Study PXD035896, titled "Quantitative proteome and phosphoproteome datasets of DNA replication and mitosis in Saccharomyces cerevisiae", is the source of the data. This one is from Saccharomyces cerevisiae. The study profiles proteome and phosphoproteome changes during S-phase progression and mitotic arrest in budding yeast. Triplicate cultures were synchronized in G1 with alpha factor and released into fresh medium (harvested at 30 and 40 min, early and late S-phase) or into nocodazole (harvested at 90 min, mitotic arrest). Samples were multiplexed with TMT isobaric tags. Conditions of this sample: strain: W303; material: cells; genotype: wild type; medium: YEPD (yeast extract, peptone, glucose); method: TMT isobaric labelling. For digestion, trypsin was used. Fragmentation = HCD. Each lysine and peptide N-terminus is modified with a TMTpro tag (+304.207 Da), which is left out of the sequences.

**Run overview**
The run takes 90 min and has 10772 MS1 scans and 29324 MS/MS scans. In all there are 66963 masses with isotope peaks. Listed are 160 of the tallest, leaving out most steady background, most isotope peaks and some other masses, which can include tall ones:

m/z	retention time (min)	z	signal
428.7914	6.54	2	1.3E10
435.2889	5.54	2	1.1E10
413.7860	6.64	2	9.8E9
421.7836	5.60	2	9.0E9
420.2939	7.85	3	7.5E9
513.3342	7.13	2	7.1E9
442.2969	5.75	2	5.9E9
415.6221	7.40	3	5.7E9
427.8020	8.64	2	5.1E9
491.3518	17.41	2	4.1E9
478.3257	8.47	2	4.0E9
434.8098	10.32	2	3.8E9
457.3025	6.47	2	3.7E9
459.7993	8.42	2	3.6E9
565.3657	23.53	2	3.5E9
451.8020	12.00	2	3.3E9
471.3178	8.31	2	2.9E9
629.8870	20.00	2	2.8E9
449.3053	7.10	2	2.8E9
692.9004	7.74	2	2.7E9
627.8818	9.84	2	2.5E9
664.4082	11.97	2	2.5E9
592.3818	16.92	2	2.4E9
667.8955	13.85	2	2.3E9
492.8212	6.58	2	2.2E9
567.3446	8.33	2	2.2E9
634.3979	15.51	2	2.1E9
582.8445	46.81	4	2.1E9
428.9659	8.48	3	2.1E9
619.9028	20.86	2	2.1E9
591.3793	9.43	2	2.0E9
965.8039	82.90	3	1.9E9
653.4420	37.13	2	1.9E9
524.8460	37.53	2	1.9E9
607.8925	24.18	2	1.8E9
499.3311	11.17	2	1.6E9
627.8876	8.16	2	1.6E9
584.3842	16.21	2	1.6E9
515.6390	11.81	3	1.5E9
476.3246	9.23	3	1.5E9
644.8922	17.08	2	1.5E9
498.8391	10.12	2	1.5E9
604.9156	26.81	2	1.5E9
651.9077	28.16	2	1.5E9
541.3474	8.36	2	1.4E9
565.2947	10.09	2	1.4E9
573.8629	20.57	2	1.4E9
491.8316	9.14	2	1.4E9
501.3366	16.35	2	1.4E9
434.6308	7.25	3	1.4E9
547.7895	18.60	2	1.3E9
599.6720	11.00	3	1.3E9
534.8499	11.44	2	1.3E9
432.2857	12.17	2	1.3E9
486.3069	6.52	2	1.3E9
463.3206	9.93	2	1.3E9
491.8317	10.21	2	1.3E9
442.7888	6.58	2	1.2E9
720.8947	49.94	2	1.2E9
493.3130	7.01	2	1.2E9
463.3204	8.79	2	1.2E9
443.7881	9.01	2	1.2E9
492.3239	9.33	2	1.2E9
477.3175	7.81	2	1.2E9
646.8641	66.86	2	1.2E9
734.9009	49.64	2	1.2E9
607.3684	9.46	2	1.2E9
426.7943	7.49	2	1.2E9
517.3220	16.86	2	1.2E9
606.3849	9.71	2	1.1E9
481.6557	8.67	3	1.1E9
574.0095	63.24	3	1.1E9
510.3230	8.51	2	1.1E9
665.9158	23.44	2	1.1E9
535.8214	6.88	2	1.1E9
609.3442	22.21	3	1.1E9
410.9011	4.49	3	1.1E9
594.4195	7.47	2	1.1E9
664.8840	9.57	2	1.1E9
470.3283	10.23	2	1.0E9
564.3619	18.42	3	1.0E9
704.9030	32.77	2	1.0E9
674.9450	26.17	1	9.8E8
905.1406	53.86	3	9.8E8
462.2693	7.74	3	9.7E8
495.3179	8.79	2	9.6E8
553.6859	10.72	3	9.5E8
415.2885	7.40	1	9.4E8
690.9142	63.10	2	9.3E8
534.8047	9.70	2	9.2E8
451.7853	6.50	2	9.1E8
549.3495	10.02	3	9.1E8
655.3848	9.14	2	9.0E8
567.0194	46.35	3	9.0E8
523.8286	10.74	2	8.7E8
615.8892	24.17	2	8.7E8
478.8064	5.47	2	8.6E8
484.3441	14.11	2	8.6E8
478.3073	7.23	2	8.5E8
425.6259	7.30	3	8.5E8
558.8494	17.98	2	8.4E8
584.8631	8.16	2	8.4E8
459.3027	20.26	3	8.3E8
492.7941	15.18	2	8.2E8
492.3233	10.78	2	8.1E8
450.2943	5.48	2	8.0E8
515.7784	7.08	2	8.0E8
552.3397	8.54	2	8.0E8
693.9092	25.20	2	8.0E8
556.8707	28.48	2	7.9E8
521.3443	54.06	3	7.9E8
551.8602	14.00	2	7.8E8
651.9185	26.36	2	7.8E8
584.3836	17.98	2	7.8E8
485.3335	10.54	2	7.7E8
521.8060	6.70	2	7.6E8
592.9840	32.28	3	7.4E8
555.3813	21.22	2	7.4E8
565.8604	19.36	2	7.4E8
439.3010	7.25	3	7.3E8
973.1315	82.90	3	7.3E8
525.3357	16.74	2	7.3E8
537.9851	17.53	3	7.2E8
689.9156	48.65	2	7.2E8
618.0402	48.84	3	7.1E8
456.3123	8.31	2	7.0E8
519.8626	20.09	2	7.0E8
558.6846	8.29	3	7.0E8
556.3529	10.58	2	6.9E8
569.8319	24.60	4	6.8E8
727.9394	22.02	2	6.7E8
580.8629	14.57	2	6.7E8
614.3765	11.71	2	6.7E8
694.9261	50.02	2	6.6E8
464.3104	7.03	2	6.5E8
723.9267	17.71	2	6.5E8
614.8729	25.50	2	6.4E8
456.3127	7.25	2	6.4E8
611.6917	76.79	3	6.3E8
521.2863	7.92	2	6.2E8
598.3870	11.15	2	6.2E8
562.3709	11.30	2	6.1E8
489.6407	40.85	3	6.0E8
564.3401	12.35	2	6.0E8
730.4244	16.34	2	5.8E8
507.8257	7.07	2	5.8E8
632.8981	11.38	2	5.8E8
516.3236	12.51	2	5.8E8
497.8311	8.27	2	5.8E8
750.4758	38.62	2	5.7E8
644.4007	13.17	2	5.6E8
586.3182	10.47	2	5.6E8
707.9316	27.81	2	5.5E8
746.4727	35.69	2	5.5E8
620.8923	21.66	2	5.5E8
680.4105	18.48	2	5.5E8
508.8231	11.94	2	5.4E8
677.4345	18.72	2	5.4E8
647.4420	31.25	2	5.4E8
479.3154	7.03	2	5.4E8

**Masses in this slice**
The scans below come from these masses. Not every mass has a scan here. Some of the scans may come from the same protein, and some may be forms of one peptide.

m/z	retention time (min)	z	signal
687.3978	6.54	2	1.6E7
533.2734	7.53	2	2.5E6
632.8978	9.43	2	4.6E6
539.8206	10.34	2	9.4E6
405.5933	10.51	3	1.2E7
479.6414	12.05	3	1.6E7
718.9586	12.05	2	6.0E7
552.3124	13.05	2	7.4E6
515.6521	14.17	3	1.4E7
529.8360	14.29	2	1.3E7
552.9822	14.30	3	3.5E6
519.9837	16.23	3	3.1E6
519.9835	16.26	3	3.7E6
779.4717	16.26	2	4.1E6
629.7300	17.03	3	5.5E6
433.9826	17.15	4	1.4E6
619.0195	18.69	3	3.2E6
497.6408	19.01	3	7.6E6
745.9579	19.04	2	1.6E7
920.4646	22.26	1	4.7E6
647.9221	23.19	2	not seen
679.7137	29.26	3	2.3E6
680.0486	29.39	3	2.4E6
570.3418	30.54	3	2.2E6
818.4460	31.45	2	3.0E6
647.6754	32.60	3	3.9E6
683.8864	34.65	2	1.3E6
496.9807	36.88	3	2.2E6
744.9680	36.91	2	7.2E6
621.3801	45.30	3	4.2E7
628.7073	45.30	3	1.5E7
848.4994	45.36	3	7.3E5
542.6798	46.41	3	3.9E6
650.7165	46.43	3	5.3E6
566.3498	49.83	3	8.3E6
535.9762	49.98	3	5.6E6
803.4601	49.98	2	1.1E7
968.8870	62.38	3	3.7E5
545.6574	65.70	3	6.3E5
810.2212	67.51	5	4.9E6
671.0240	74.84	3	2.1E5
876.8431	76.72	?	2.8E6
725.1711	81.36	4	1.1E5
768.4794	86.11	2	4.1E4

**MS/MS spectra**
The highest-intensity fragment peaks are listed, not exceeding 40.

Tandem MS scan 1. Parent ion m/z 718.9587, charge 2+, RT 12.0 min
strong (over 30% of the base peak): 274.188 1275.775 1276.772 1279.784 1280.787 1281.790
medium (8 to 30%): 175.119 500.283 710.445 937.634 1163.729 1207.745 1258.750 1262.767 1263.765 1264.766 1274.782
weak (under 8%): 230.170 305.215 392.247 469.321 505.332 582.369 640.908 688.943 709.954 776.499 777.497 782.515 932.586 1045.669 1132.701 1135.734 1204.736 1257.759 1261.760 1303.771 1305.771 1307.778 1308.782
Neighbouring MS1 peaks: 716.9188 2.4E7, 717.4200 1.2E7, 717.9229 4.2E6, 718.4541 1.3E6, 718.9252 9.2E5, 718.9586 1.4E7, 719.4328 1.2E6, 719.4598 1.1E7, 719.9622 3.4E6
Ion assignments: 175.119 (y1); 274.188 (y2); 305.215 (cleaved tag); 392.247 (b1); 500.283 (y4); 505.332 (b2); 582.369 (b5++); 709.954 (prec-H2O++); 710.445 (prec-NH3++); 932.586 (y5); 937.634 (b3); 1045.669 (y6); 1135.734 (a5); 1163.729 (b5)
Best hit: SLKPEVR (prob. 0.98)

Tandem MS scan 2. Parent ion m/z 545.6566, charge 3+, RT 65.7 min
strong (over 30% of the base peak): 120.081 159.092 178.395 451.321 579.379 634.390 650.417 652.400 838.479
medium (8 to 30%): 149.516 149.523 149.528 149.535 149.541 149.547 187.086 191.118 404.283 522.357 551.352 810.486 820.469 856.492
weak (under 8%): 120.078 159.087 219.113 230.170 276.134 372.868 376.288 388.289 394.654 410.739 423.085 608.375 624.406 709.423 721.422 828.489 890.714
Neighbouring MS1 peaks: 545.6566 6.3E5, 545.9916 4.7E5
Ion assignments: 120.081 (F immonium); 159.092 (W immonium); 191.118 (internal-FA-CO); 219.113 (internal-FA); 276.134 (internal-FAG); 376.288 (a1); 404.283 (b1); 451.321 (y1); 522.357 (y2); 551.352 (b2); 579.379 (y3); 624.406 (a3); 634.390 (b3-H2O); 650.417 (y4); 652.400 (b3); 810.486 (a4); 820.469 (b4-H2O); 838.479 (b4)
Best hit: VFTWFAGAK (prob. 0.99)

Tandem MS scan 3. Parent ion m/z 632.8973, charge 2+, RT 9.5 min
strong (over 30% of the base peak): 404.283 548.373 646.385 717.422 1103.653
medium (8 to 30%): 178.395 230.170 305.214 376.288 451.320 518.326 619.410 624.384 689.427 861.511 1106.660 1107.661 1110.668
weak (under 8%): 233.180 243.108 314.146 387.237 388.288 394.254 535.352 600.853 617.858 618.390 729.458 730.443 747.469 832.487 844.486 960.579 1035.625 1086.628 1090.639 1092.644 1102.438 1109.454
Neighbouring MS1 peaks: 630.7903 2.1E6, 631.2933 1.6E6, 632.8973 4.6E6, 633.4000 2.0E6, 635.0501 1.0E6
Ion assignments: no ion series assigned
Best hit: unidentified

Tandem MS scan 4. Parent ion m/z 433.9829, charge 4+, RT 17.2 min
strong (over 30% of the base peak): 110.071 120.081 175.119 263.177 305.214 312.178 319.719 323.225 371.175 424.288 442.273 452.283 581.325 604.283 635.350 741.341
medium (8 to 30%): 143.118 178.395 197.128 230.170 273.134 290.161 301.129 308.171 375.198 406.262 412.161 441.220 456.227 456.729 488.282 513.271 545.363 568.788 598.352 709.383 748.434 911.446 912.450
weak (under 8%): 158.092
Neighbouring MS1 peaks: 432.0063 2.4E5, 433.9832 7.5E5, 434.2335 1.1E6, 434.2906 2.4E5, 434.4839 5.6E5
Ion assignments: 110.071 (H immonium); 120.081 (F immonium); 158.092 (y1-NH3); 175.119 (y1); 273.134 (internal-HY-CO); 301.129 (internal-HY); 305.214 (cleaved tag); 308.171 (internal-GIH); 312.178 (y2); 371.175 (y5++); 424.288 (a1); 441.220 (y3); 452.283 (b1); 456.227 (y7++); 456.729 (y7++ 13C); 581.325 (b2); 604.283 (y4); 709.383 (b3); 741.341 (y5); 911.446 (y7)
Best hit: FEQLGIHYEHR (prob. 0.99)

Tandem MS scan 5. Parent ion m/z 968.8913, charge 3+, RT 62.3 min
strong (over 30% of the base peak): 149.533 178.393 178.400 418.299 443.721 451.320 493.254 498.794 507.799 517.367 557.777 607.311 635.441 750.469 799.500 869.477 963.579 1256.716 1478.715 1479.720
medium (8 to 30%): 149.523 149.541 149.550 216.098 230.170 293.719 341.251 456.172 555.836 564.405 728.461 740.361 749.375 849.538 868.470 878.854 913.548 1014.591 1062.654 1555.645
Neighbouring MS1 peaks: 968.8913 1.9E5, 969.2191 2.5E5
Ion assignments: 418.299 (b1); 451.320 (y1); 517.367 (b2); 564.405 (y2); 635.441 (y3); 728.461 (b4); 750.469 (y4); 799.500 (b5); 849.538 (y5); 913.548 (b6); 963.579 (y6); 1014.591 (b7); 1062.654 (y7); 1256.716 (b9)
Best hit: IVPNANTLELQTNEVNVDAIK at M+1 (prob. 0.85)

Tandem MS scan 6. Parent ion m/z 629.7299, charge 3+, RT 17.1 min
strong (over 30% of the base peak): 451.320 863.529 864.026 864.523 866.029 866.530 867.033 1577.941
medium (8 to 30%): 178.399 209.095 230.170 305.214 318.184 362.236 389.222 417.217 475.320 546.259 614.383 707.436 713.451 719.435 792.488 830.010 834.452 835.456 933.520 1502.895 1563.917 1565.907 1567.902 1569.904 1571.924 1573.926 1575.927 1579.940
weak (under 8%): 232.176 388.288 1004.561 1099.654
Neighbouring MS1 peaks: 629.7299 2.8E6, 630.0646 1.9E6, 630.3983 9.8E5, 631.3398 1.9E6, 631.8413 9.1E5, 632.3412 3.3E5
Ion assignments: 305.214 (cleaved tag); 362.236 (b1); 451.320 (y1); 475.320 (b2); 834.452 (b5); 933.520 (b6); 1004.561 (b7)
Best hit: GITEEVAKK (prob. 0.90)

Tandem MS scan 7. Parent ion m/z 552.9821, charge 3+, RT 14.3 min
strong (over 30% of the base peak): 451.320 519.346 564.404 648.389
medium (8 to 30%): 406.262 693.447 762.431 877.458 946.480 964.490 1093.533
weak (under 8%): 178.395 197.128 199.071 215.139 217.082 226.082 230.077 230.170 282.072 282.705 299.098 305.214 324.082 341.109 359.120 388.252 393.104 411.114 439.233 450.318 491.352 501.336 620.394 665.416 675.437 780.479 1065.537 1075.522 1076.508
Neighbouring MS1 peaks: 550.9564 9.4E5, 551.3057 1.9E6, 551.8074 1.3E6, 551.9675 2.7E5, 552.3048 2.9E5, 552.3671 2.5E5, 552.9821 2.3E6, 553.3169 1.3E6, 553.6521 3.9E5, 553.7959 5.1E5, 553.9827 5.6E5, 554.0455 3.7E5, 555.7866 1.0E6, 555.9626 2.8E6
Ion assignments: 199.071 (internal-SE-H2O); 217.082 (internal-SE); 230.077 (internal-ND); 282.705 (y2++); 305.214 (cleaved tag); 341.109 (internal-END-H2O); 359.120 (internal-END); 406.262 (b1); 451.320 (y1); 491.352 (a2); 501.336 (b2-H2O); 519.346 (b2); 564.404 (y2); 620.394 (a3); 648.389 (b3); 675.437 (y3-H2O); 693.447 (y3); 762.431 (b4); 780.479 (y4); 877.458 (b5); 946.480 (b6-H2O); 964.490 (b6); 1065.537 (a7); 1075.522 (b7-H2O); 1076.508 (b7-NH3); 1093.533 (b7)
Best hit: TIENDSEIK (prob. 0.99)

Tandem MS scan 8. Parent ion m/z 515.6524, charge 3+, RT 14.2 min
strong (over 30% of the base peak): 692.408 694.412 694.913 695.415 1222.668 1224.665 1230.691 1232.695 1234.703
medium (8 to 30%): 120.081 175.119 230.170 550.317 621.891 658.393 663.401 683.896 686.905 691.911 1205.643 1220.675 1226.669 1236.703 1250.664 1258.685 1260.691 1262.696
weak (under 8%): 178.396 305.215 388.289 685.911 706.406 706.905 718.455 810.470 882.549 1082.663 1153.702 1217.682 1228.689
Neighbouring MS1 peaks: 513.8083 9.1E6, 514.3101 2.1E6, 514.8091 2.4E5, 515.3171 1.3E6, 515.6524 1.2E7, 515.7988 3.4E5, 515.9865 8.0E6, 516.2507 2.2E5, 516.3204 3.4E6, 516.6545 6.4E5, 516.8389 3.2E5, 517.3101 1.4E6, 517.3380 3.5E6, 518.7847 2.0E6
Ion assignments: 120.081 (F immonium); 175.119 (y1); 305.215 (cleaved tag); 550.317 (b3); 621.891 (b6++); 663.401 (b4); 718.455 (y3-NH3); 810.470 (b5); 882.549 (y4); 1082.663 (y6); 1153.702 (y7)
Best hit: SASLFKQR (prob. 0.90)

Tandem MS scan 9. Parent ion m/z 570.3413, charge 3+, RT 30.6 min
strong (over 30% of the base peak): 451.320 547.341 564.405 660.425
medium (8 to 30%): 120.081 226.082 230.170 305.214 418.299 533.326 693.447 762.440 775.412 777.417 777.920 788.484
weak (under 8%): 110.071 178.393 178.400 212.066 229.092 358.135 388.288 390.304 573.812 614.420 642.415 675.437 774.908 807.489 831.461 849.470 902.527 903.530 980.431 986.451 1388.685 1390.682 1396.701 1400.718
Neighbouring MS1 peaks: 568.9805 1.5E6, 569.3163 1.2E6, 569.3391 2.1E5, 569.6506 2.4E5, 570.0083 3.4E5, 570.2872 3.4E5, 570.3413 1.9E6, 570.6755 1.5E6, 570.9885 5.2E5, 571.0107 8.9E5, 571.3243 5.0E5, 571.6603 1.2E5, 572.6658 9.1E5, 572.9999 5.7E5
Ion assignments: 229.092 (internal-NN); 305.214 (cleaved tag); 358.135 (internal-NNE); 390.304 (a1); 418.299 (b1); 451.320 (y1); 547.341 (b2); 564.405 (y2); 642.415 (b3-H2O); 660.425 (b3); 675.437 (y3-H2O); 693.447 (y3); 788.484 (b4); 807.489 (y4); 902.527 (b5); 903.530 (y5-H2O)
Best hit: LELQNNELK (prob. 0.99)

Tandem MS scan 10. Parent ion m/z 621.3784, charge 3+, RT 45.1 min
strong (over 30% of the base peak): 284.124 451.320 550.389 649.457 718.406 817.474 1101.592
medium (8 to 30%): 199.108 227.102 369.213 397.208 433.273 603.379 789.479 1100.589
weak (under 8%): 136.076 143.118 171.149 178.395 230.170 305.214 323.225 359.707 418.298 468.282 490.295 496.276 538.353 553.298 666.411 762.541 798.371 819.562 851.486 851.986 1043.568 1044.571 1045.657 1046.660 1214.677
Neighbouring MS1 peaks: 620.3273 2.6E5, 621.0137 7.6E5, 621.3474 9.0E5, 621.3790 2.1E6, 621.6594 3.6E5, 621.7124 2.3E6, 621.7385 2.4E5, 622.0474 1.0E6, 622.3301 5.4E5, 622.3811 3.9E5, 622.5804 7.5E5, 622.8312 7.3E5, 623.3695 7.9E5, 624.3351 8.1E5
Ion assignments: 199.108 (internal-PE-CO); 227.102 (internal-PE); 284.124 (internal-PEG); 305.214 (cleaved tag); 397.208 (internal-PEGI); 433.273 (b1); 451.320 (y1); 490.295 (b2); 496.276 (internal-PEGIV); 550.389 (y2); 603.379 (b3); 649.457 (y3); 718.406 (b4); 762.541 (y4); 789.479 (a5); 817.474 (b5); 819.562 (y5); 1043.568 (b7); 1045.657 (y7); 1046.660 (y7 13C); 1100.589 (b8); 1101.592 (b8 13C)
Best hit: QGLDVPEGIVVK (prob. 0.99)

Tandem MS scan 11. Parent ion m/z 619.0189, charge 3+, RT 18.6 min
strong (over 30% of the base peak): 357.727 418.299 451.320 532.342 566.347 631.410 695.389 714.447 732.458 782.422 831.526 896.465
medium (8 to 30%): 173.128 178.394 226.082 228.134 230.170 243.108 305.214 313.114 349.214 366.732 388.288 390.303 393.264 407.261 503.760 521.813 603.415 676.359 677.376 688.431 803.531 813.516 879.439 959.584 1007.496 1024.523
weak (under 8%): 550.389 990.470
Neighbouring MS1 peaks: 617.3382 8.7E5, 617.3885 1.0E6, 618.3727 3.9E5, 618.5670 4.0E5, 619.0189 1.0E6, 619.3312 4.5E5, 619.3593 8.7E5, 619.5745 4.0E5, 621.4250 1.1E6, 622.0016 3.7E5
Ion assignments: 228.134 (internal-VQ); 243.108 (internal-QN); 305.214 (cleaved tag); 390.303 (a1); 418.299 (b1); 451.320 (y1); 503.760 (y6-H2O++); 532.342 (b2); 566.347 (y2); 603.415 (a3); 631.410 (b3); 677.376 (y3-H2O); 695.389 (y3); 714.447 (b4-H2O); 732.458 (b4); 782.422 (y4); 803.531 (a5); 813.516 (b5-H2O); 831.526 (b5); 879.439 (y5-NH3); 896.465 (y5); 959.584 (b6); 1007.496 (y6-NH3); 1024.523 (y6)
Best hit: INVTVQNSEDK (prob. 0.99)

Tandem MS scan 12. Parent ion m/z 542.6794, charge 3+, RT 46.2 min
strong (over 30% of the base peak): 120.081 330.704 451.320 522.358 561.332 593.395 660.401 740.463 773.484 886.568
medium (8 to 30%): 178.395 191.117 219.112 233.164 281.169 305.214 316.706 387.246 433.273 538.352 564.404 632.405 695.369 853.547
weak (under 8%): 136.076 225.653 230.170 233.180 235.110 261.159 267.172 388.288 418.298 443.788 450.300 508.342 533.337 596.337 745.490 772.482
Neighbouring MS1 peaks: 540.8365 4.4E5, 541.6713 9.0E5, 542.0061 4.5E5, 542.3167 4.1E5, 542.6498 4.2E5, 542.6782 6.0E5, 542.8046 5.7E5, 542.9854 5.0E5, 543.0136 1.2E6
Ion assignments: 120.081 (F immonium); 191.117 (internal-FA-CO); 219.112 (internal-FA); 233.164 (internal-LF-CO); 261.159 (internal-LF); 305.214 (cleaved tag); 433.273 (b1); 451.320 (y1); 522.358 (y2); 533.337 (a2); 561.332 (b2); 593.395 (y3); 632.405 (a3); 660.401 (b3); 740.463 (y4); 745.490 (a4); 773.484 (b4); 853.547 (y5); 886.568 (b5)
Best hit: QQVLLFAAK (prob. 0.99)

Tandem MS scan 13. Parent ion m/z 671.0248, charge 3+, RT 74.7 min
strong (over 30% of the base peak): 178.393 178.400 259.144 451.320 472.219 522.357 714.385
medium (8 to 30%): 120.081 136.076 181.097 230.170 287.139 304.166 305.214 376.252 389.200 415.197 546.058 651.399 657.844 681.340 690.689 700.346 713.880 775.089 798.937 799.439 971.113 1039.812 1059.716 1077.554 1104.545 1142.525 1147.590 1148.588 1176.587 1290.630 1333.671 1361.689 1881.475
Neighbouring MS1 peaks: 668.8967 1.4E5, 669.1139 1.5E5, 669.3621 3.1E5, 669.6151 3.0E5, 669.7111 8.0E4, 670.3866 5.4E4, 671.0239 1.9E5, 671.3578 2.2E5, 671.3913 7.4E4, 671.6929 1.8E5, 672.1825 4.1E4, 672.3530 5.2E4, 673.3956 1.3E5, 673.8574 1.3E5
Ion assignments: no ion series assigned
Best hit: no peptide assigned

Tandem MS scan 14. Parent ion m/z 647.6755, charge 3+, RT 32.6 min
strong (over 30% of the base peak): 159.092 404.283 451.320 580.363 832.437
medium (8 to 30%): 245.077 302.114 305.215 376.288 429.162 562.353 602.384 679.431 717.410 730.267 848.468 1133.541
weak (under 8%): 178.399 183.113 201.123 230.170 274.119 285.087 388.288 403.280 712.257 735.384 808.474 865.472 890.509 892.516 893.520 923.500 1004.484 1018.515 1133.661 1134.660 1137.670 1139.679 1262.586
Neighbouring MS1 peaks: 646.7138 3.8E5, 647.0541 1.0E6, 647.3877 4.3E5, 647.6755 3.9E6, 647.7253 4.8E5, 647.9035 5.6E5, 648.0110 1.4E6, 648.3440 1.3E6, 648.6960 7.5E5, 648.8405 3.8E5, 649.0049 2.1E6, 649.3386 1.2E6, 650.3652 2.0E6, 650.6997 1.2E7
Ion assignments: 159.092 (W immonium); 245.077 (internal-DE); 274.119 (internal-DW-CO); 302.114 (internal-DW); 305.215 (cleaved tag); 376.288 (a1); 404.283 (b1); 429.162 (internal-PTDD); 451.320 (y1); 562.353 (y2-H2O); 580.363 (y2); 602.384 (b3); 679.431 (y3); 717.410 (b4); 730.267 (internal-PTDDWD); 808.474 (y4); 832.437 (b5); 923.500 (y5); 1018.515 (b6); 1133.541 (b7); 1262.586 (b8)
Best hit: VPTDDWDEVEK (prob. 0.99)

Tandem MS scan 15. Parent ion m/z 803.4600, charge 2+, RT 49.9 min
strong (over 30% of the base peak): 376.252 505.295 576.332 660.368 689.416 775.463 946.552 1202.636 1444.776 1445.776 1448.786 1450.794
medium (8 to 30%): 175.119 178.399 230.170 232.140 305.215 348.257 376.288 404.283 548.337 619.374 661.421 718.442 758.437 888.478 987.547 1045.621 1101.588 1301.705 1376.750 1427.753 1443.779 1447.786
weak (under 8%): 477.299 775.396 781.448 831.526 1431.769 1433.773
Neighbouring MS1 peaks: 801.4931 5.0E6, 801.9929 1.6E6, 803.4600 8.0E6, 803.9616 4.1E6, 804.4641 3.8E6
Ion assignments: 175.119 (y1); 232.140 (y2); 305.215 (cleaved tag); 376.288 (a1); 404.283 (b1); 619.374 (b3); 660.368 (y6); 718.442 (b4); 775.396 (y7); 831.526 (b5); 888.478 (y8); 946.552 (b6); 987.547 (y9); 1045.621 (b7); 1101.588 (y10); 1202.636 (y11)
Best hit: VTNVLDVVTEGR (prob. 0.99)

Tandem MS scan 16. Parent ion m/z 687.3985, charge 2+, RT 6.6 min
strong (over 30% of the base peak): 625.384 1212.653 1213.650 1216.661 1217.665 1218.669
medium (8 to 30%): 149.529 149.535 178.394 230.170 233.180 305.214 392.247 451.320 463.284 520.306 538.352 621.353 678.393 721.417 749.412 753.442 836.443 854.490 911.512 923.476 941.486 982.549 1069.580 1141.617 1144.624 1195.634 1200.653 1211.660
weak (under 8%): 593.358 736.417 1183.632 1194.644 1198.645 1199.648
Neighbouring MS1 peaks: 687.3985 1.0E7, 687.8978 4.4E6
Ion assignments: 305.214 (cleaved tag); 392.247 (b1); 451.320 (y1); 463.284 (b2); 520.306 (b3); 538.352 (y2); 593.358 (a4); 621.353 (b4); 625.384 (y3); 678.393 (prec-H2O++); 721.417 (a5); 736.417 (y4-NH3); 749.412 (b5); 753.442 (y4); 836.443 (b6); 854.490 (y5); 911.512 (y6); 923.476 (b7); 982.549 (y7)
Best hit: SAGTQSSK (prob. 0.99)

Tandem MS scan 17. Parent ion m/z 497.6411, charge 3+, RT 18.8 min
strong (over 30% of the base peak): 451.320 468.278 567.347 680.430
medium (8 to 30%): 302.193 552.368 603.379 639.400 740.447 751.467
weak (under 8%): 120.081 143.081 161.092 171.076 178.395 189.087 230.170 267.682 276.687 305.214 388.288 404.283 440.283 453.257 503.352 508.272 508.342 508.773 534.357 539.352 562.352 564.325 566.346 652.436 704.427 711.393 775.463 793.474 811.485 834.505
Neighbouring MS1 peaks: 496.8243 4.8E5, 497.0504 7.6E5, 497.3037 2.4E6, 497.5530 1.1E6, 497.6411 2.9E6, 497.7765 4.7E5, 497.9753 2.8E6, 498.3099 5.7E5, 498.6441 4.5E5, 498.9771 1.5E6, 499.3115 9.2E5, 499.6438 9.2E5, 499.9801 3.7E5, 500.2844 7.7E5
Ion assignments: 161.092 (internal-TS-CO); 171.076 (internal-TS-H2O); 189.087 (internal-TS); 267.682 (y2-H2O++); 276.687 (y2++); 305.214 (cleaved tag); 440.283 (a1); 451.320 (y1); 468.278 (b1); 534.357 (y2-H2O); 539.352 (a2); 552.368 (y2); 567.347 (b2); 639.400 (y3); 652.436 (a3); 680.430 (b3); 740.447 (y4); 751.467 (b4); 793.474 (y5-H2O); 811.485 (y5); 834.505 (b5-H2O)
Best hit: YVIATSTK (prob. 0.99)

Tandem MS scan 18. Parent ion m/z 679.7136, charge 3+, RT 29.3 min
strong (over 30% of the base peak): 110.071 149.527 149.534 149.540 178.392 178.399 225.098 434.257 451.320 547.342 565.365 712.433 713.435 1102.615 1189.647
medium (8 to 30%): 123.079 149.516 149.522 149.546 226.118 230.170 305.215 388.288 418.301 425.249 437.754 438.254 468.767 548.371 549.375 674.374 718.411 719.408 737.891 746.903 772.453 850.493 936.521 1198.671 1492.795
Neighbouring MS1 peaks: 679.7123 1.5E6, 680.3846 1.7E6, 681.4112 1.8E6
Ion assignments: 110.071 (H immonium); 305.215 (cleaved tag); 425.249 (y4++); 434.257 (b1); 451.320 (y1); 468.767 (y5++); 547.342 (b2); 565.365 (y2); 712.433 (y3); 772.453 (b4); 936.521 (y5)
Best hit: ELPQTLDSHFNK (prob. 0.99)

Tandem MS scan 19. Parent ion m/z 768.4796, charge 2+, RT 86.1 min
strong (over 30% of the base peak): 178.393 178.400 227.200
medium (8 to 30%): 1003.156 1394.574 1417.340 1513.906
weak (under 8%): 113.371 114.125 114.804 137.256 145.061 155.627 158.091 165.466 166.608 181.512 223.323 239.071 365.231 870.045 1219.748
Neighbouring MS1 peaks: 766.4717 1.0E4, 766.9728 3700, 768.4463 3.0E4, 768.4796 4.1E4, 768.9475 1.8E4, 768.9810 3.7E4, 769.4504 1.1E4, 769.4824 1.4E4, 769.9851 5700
Ion assignments: no ion series assigned
Best hit: not identified

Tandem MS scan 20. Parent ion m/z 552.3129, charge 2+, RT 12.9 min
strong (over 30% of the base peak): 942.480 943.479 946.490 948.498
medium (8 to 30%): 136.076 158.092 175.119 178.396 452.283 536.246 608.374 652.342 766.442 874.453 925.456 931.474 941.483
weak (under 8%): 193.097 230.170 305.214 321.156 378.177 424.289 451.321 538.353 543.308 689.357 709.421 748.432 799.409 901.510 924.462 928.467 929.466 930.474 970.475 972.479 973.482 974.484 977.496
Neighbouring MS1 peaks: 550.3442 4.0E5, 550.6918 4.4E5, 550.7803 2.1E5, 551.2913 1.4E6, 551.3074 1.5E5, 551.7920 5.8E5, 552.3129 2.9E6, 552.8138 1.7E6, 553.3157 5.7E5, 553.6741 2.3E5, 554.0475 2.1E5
Ion assignments: 136.076 (Y immonium); 158.092 (y1-NH3); 175.119 (y1); 305.214 (cleaved tag); 321.156 (y2-NH3); 378.177 (y3-NH3); 424.289 (a1); 452.283 (b1); 536.246 (y5-NH3); 543.308 (prec-H2O++); 608.374 (b3); 652.342 (y6); 709.421 (b4); 748.432 (b5-H2O); 766.442 (b5)
Best hit: FVGTGYR (prob. 0.95)

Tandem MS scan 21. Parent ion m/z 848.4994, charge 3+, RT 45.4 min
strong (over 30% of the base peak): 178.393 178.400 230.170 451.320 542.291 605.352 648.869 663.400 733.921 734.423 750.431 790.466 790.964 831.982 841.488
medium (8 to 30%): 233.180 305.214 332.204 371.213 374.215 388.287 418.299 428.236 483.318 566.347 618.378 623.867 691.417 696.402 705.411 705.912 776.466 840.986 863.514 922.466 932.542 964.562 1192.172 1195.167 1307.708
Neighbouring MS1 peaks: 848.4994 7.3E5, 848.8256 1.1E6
Ion assignments: 305.214 (cleaved tag); 332.204 (y3++); 451.320 (y1); 483.318 (b3++); 566.347 (y2); 605.352 (b5++); 648.869 (b6++); 663.400 (y3); 696.402 (b7-H2O++); 705.411 (b7++); 705.912 (b7++ 13C); 733.921 (b8++); 734.423 (b8++ 13C); 750.431 (y4); 790.466 (b9++); 790.964 (b9++ 13C); 831.982 (b10-H2O++); 840.986 (b10++); 841.488 (b10++ 13C); 863.514 (y5); 964.562 (y6)
Best hit: KLDEDSIGLTLSPDK (prob. 0.99)

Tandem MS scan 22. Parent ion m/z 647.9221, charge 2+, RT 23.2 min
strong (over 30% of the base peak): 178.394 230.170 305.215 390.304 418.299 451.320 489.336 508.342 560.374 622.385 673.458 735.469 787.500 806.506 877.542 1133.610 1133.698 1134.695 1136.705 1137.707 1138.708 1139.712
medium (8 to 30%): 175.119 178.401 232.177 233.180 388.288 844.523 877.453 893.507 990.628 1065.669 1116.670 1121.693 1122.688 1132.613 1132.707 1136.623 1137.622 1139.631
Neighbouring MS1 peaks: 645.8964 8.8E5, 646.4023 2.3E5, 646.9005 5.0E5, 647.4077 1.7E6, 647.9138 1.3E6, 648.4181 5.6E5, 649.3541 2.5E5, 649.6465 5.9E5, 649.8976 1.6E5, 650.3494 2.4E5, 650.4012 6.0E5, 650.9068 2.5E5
Ion assignments: 305.215 (cleaved tag); 390.304 (a1); 418.299 (b1); 451.320 (y1); 489.336 (b2); 508.342 (y2); 787.500 (b5); 806.506 (y5); 844.523 (b6); 877.542 (y6)
Best hit: LAIQGGK (prob. 0.60); else ALIQGGK (prob. 0.15)
Two adjacent residues could be the other way round.

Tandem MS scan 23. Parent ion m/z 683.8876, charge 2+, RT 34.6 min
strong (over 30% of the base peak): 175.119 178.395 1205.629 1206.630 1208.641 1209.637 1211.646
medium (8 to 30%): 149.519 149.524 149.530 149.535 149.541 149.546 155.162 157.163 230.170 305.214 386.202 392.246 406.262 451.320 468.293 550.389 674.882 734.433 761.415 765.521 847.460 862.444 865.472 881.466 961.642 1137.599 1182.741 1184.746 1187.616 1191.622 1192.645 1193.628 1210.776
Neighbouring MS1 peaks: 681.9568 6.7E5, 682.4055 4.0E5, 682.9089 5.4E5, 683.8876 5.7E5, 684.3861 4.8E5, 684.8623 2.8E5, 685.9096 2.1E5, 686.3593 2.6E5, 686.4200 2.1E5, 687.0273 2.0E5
Ion assignments: 175.119 (y1); 305.214 (cleaved tag); 386.202 (y3-NH3); 392.246 (b1); 674.882 (prec-H2O++); 847.460 (b5-H2O); 862.444 (y7); 865.472 (b5); 1192.645 (b8)
Best hit: SISWSVIDR (prob. 0.99)

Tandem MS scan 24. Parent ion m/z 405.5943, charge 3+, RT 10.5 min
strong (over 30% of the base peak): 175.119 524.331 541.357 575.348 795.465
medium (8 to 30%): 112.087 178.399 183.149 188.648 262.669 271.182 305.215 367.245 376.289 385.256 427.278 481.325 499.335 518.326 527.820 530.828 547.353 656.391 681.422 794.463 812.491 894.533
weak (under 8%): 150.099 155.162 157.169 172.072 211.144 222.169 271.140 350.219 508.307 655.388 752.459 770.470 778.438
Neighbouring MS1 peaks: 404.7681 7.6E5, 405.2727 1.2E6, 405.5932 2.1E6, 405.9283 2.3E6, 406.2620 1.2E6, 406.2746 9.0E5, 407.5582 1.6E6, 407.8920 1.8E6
Ion assignments: 112.087 (R-NH3 immonium); 172.072 (internal-NG); 175.119 (y1); 183.149 (internal-PL-CO); 211.144 (internal-PL); 262.669 (y4-NH3++); 271.140 (internal-NGV); 271.182 (y4++); 305.215 (cleaved tag); 367.245 (internal-PLR); 376.289 (a1); 427.278 (y3-NH3); 518.326 (b2); 524.331 (y4-NH3); 541.357 (y4); 547.353 (a3); 575.348 (b3); 794.463 (y7-NH3)
Best hit: VNGVPLRR (prob. 0.98)

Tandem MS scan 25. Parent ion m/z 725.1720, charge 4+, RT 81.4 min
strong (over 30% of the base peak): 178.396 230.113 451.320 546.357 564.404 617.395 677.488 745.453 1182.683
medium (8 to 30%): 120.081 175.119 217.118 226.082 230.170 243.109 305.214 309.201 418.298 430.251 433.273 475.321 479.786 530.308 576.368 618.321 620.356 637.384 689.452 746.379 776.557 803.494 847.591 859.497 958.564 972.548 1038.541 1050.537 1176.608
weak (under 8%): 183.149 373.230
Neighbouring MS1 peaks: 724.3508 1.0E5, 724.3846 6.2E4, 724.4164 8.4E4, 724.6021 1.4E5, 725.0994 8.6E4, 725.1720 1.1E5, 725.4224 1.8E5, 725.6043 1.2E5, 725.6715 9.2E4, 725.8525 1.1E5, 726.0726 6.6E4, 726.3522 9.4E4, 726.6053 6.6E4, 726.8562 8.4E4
Ion assignments: 120.081 (F immonium); 243.109 (internal-QN); 305.214 (cleaved tag); 433.273 (b1); 451.320 (y1); 546.357 (b2); 564.404 (y2); 617.395 (b3); 677.488 (y3); 745.453 (b4); 776.557 (y4); 847.591 (y5); 859.497 (b5); 958.564 (b6)
Best hit: QLAQNVTSFDVTNSQLAVLLK (prob. 0.99)
Likely interfering peptide: IGTINEEDILANQPLLLQSIQDR (4+, m/z 725.16): 175.119 (y1); 475.321 (b2); 576.368 (b3); 618.321 (y5); 689.452 (b4); 746.379 (y6); 803.494 (b5); 972.548 (y8); 1176.608 (b8); 1182.683 (y10)

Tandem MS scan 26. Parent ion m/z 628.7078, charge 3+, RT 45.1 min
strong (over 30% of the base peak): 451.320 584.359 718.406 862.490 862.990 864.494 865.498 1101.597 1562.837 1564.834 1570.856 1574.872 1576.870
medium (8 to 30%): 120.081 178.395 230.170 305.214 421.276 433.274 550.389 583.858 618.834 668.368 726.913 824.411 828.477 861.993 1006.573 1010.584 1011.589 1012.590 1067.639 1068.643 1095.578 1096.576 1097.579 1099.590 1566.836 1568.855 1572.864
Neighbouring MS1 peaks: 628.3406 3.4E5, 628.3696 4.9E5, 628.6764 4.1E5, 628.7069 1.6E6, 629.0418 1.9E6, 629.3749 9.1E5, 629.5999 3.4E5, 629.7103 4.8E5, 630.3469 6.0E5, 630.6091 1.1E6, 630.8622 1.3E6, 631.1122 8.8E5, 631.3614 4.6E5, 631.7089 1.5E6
Ion assignments: 305.214 (cleaved tag); 433.274 (b1); 451.320 (y1); 550.389 (y2); 583.858 (y8++); 718.406 (b4); 1067.639 (y7); 1068.643 (y7 13C)
Best hit: QGLDVPEGIVVK with a sodium ion in place of a proton (+21.982 Da); the site is not settled (prob. 0.40)

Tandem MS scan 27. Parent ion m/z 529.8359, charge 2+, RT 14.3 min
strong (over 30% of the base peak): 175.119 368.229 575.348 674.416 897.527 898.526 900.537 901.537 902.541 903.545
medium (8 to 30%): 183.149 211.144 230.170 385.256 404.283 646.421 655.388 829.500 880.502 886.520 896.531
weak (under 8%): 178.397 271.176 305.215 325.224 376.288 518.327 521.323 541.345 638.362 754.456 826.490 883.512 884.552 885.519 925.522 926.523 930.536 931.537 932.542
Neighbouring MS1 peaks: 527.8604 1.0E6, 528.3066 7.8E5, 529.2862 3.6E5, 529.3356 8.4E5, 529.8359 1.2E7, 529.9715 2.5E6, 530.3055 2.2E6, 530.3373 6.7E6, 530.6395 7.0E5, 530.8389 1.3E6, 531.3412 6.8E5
Compared with scan 24, this peptide measures about 156.10 Da lighter. Shared peaks include scan 24's b2, b3 and y1. Shifted by that mass: scan 24's y4 to 385.256 (y3 here).
Ion assignments: 175.119 (y1); 271.176 (y5++); 305.215 (cleaved tag); 368.229 (y3-NH3); 376.288 (a1); 385.256 (y3); 404.283 (b1); 518.327 (b2); 521.323 (prec-NH3++); 541.345 (y5); 575.348 (b3); 638.362 (y6-NH3); 646.421 (a4); 655.388 (y6); 674.416 (b4); 884.552 (b6)
Best hit: VNGVPLR (prob. 0.98)

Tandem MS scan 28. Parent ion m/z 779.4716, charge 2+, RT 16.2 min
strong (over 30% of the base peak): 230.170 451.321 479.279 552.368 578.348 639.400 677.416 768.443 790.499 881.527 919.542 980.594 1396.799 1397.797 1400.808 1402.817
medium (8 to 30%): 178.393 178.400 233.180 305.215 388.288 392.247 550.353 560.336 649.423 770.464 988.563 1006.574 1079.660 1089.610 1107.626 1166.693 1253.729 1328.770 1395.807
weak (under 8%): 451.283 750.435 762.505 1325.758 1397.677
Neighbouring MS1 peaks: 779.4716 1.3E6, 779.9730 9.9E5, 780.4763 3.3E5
Ion assignments: 305.215 (cleaved tag); 392.247 (b1); 451.283 (a2); 451.321 (y1); 479.279 (b2); 550.353 (a3); 552.368 (y2); 560.336 (b3-H2O); 578.348 (b3); 639.400 (y3); 649.423 (a4); 677.416 (b4); 750.435 (y4-H2O); 762.505 (a5); 768.443 (y4); 770.464 (prec-H2O++); 790.499 (b5); 881.527 (y5); 919.542 (b6); 980.594 (y6); 988.563 (b7-H2O); 1006.574 (b7); 1079.660 (y7); 1089.610 (b8-H2O); 1107.626 (b8); 1166.693 (y8)
Best hit: SSVVIESTK (prob. 0.99)

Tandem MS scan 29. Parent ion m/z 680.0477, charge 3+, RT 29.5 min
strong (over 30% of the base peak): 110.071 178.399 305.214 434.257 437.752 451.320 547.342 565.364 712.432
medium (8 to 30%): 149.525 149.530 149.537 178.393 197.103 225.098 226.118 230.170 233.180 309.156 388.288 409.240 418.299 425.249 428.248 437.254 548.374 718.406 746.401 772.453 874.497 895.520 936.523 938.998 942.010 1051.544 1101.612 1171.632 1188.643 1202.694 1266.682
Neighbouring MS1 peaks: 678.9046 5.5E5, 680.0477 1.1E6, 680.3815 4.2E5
Ion assignments: 110.071 (H immonium); 197.103 (internal-SH-CO); 225.098 (internal-SH); 226.118 (internal-PQ); 305.214 (cleaved tag); 425.249 (y4++); 434.257 (b1); 451.320 (y1); 547.342 (b2); 565.364 (y2); 712.432 (y3); 772.453 (b4); 936.523 (y5); 1051.544 (y6); 1101.612 (b7); 1188.643 (b8)
Best hit: ELPQTLDSHFNK at M+1 (prob. 0.99)

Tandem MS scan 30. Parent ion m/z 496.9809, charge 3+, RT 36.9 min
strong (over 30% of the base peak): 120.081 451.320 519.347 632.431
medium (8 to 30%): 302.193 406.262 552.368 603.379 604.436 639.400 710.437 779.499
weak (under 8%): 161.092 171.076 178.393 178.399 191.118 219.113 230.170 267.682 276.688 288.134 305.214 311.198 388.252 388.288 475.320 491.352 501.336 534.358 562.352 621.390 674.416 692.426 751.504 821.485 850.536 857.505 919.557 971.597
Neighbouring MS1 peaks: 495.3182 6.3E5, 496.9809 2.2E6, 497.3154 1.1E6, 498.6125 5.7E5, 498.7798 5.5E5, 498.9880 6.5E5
Ion assignments: 120.081 (F immonium); 191.118 (internal-FA-CO); 219.113 (internal-FA); 267.682 (y2-H2O++); 276.688 (y2++); 305.214 (cleaved tag); 311.198 (y3-H2O++); 406.262 (b1); 451.320 (y1); 491.352 (a2); 501.336 (b2-H2O); 519.347 (b2); 534.358 (y2-H2O); 552.368 (y2); 604.436 (a3); 621.390 (y3-H2O); 632.431 (b3); 639.400 (y3); 692.426 (y4-H2O); 710.437 (y4); 751.504 (a4); 779.499 (b4); 850.536 (b5); 857.505 (y5); 919.557 (b6-H2O)
Best hit: TLIFASTK (prob. 0.99)

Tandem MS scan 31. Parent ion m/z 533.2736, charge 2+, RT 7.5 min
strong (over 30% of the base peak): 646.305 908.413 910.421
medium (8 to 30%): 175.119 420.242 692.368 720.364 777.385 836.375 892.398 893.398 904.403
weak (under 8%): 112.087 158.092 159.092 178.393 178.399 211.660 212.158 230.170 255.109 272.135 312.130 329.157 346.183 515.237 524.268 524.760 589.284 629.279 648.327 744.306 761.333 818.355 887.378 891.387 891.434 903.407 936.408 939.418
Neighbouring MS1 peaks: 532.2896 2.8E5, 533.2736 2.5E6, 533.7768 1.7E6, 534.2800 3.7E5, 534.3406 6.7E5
Ion assignments: 112.087 (R-NH3 immonium); 158.092 (y1-NH3); 159.092 (W immonium); 175.119 (y1); 272.135 (y2-NH3); 329.157 (y3-NH3); 346.183 (y3); 420.242 (b1); 515.237 (y4-NH3); 524.268 (prec-H2O++); 524.760 (prec-NH3++); 589.284 (y5); 629.279 (y6-NH3); 646.305 (y6); 692.368 (a4); 720.364 (b4); 777.385 (b5); 891.434 (b6)
Best hit: DGGWGNR (prob. 0.99)

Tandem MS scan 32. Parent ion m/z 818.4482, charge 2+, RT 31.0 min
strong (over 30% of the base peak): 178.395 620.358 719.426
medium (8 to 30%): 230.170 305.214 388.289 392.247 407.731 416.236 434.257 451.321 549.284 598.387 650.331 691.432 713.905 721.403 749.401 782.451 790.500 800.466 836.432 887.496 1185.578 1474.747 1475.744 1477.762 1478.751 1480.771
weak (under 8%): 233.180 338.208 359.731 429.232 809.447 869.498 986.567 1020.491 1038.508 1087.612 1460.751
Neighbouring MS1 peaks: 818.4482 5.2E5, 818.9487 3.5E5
Ion assignments: no ion series assigned
Best hit: no reliable match

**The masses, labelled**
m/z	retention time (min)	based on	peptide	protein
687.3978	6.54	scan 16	SAGTQSSK	RPL24A
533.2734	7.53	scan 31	DGGWGNR	DBP2
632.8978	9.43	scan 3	unknown	-
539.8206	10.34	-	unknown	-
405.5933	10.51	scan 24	VNGVPLRR	RPL6A (or a close relative)
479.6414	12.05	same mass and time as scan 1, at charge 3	SLKPEVR	RPL24A (or a close relative)
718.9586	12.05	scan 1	SLKPEVR	RPL24A (or a close relative)
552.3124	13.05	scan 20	FVGTGYR	MRPL6
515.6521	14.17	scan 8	SASLFKQR	RPL24A (or a close relative)
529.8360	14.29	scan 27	VNGVPLR	RPL6A (or a close relative)
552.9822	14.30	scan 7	TIENDSEIK	MSN2
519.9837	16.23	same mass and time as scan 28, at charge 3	SSVVIESTK	MSN2
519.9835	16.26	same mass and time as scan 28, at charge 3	SSVVIESTK	MSN2
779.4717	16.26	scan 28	SSVVIESTK	MSN2
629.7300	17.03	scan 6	GITEEVAKK	RPL24A (or a close relative)
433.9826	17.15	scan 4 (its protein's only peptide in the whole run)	FEQLGIHYEHR	IDP1 (rests on one peptide)
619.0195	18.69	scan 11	INVTVQNSEDK	MRPL6
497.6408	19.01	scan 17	YVIATSTK	RPL6A (or a close relative)
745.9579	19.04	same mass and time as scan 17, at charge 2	YVIATSTK	RPL6A (or a close relative)
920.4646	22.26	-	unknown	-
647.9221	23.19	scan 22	LAIQGGK (uncertain)	-
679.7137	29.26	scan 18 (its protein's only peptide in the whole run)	ELPQTLDSHFNK	YJL068C (rests on one peptide)
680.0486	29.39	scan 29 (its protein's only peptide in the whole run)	ELPQTLDSHFNK at M+1	YJL068C (rests on one peptide)
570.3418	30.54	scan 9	LELQNNELK	EFG1
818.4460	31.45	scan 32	unknown	-
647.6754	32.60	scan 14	VPTDDWDEVEK	DBP5
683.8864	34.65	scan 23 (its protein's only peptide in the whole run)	SISWSVIDR	HEM15 (rests on one peptide)
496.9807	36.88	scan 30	TLIFASTK	DBP2
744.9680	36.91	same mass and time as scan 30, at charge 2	TLIFASTK	DBP2
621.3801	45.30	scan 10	QGLDVPEGIVVK	MRPL6
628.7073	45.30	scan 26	QGLDVPEGIVVK with a sodium ion in place of a proton (+21.982 Da) (unlocalised) (only a guess)	MRPL6, if the peptide is right
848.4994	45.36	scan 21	KLDEDSIGLTLSPDK	EFG1
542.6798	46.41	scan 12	QQVLLFAAK	MRPL6
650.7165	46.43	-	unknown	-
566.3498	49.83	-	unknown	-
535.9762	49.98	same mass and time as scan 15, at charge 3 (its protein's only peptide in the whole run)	VTNVLDVVTEGR	LSM12 (rests on one peptide)
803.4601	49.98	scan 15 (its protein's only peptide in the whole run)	VTNVLDVVTEGR	LSM12 (rests on one peptide)
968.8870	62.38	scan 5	IVPNANTLELQTNEVNVDAIK at M+1	DBP5
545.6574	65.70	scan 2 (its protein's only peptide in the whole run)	VFTWFAGAK	CSS2 (rests on one peptide)
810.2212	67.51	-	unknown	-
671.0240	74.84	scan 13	unknown	-
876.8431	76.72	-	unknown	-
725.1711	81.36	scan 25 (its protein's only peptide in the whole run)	QLAQNVTSFDVTNSQLAVLLK	NUP159 (rests on one peptide)
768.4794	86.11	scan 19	unknown	-

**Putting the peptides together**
- Scans 1, 6, 8 and 16: 4 peptides of Large ribosomal subunit protein eL24A (RPL24A, P04449). These scans cover residues 36-43, 62-70, 95-101 and 130-137 of its 155 residues. 3 of the peptides could also come from a close relative.
- Scans 5 and 14: 2 peptides of ATP-dependent RNA helicase DBP5 (DBP5, P20449). These scans cover residues 285-305 and 464-474 of its 482 residues.
- Scans 7 and 28: 2 peptides of Zinc finger protein MSN2 (MSN2, P33748). These scans cover residues 105-113 and 632-640 of its 704 residues.
- Scans 9 and 21: 2 peptides of rRNA-processing protein EFG1 (EFG1, Q3E705). These scans cover residues 64-72 and 188-202 of its 233 residues.
- Scans 10, 11, 12 and 20: 4 peptides of Large ribosomal subunit protein uL6m (MRPL6, P32904). These scans cover residues 84-94, 124-130, 150-161 and 176-184 of its 214 residues. Scan 26 may belong here too.
- Scans 17, 24 and 27: 3 peptides of Large ribosomal subunit protein eL6A (RPL6A, Q02326). These scans cover residues 71-78 and 83-90 of its 176 residues. Each could also come from a close relative.
- Scans 30 and 31: 2 peptides of ATP-dependent RNA helicase DBP2 (DBP2, P24783). These scans cover residues 363-370 and 535-541 of its 546 residues.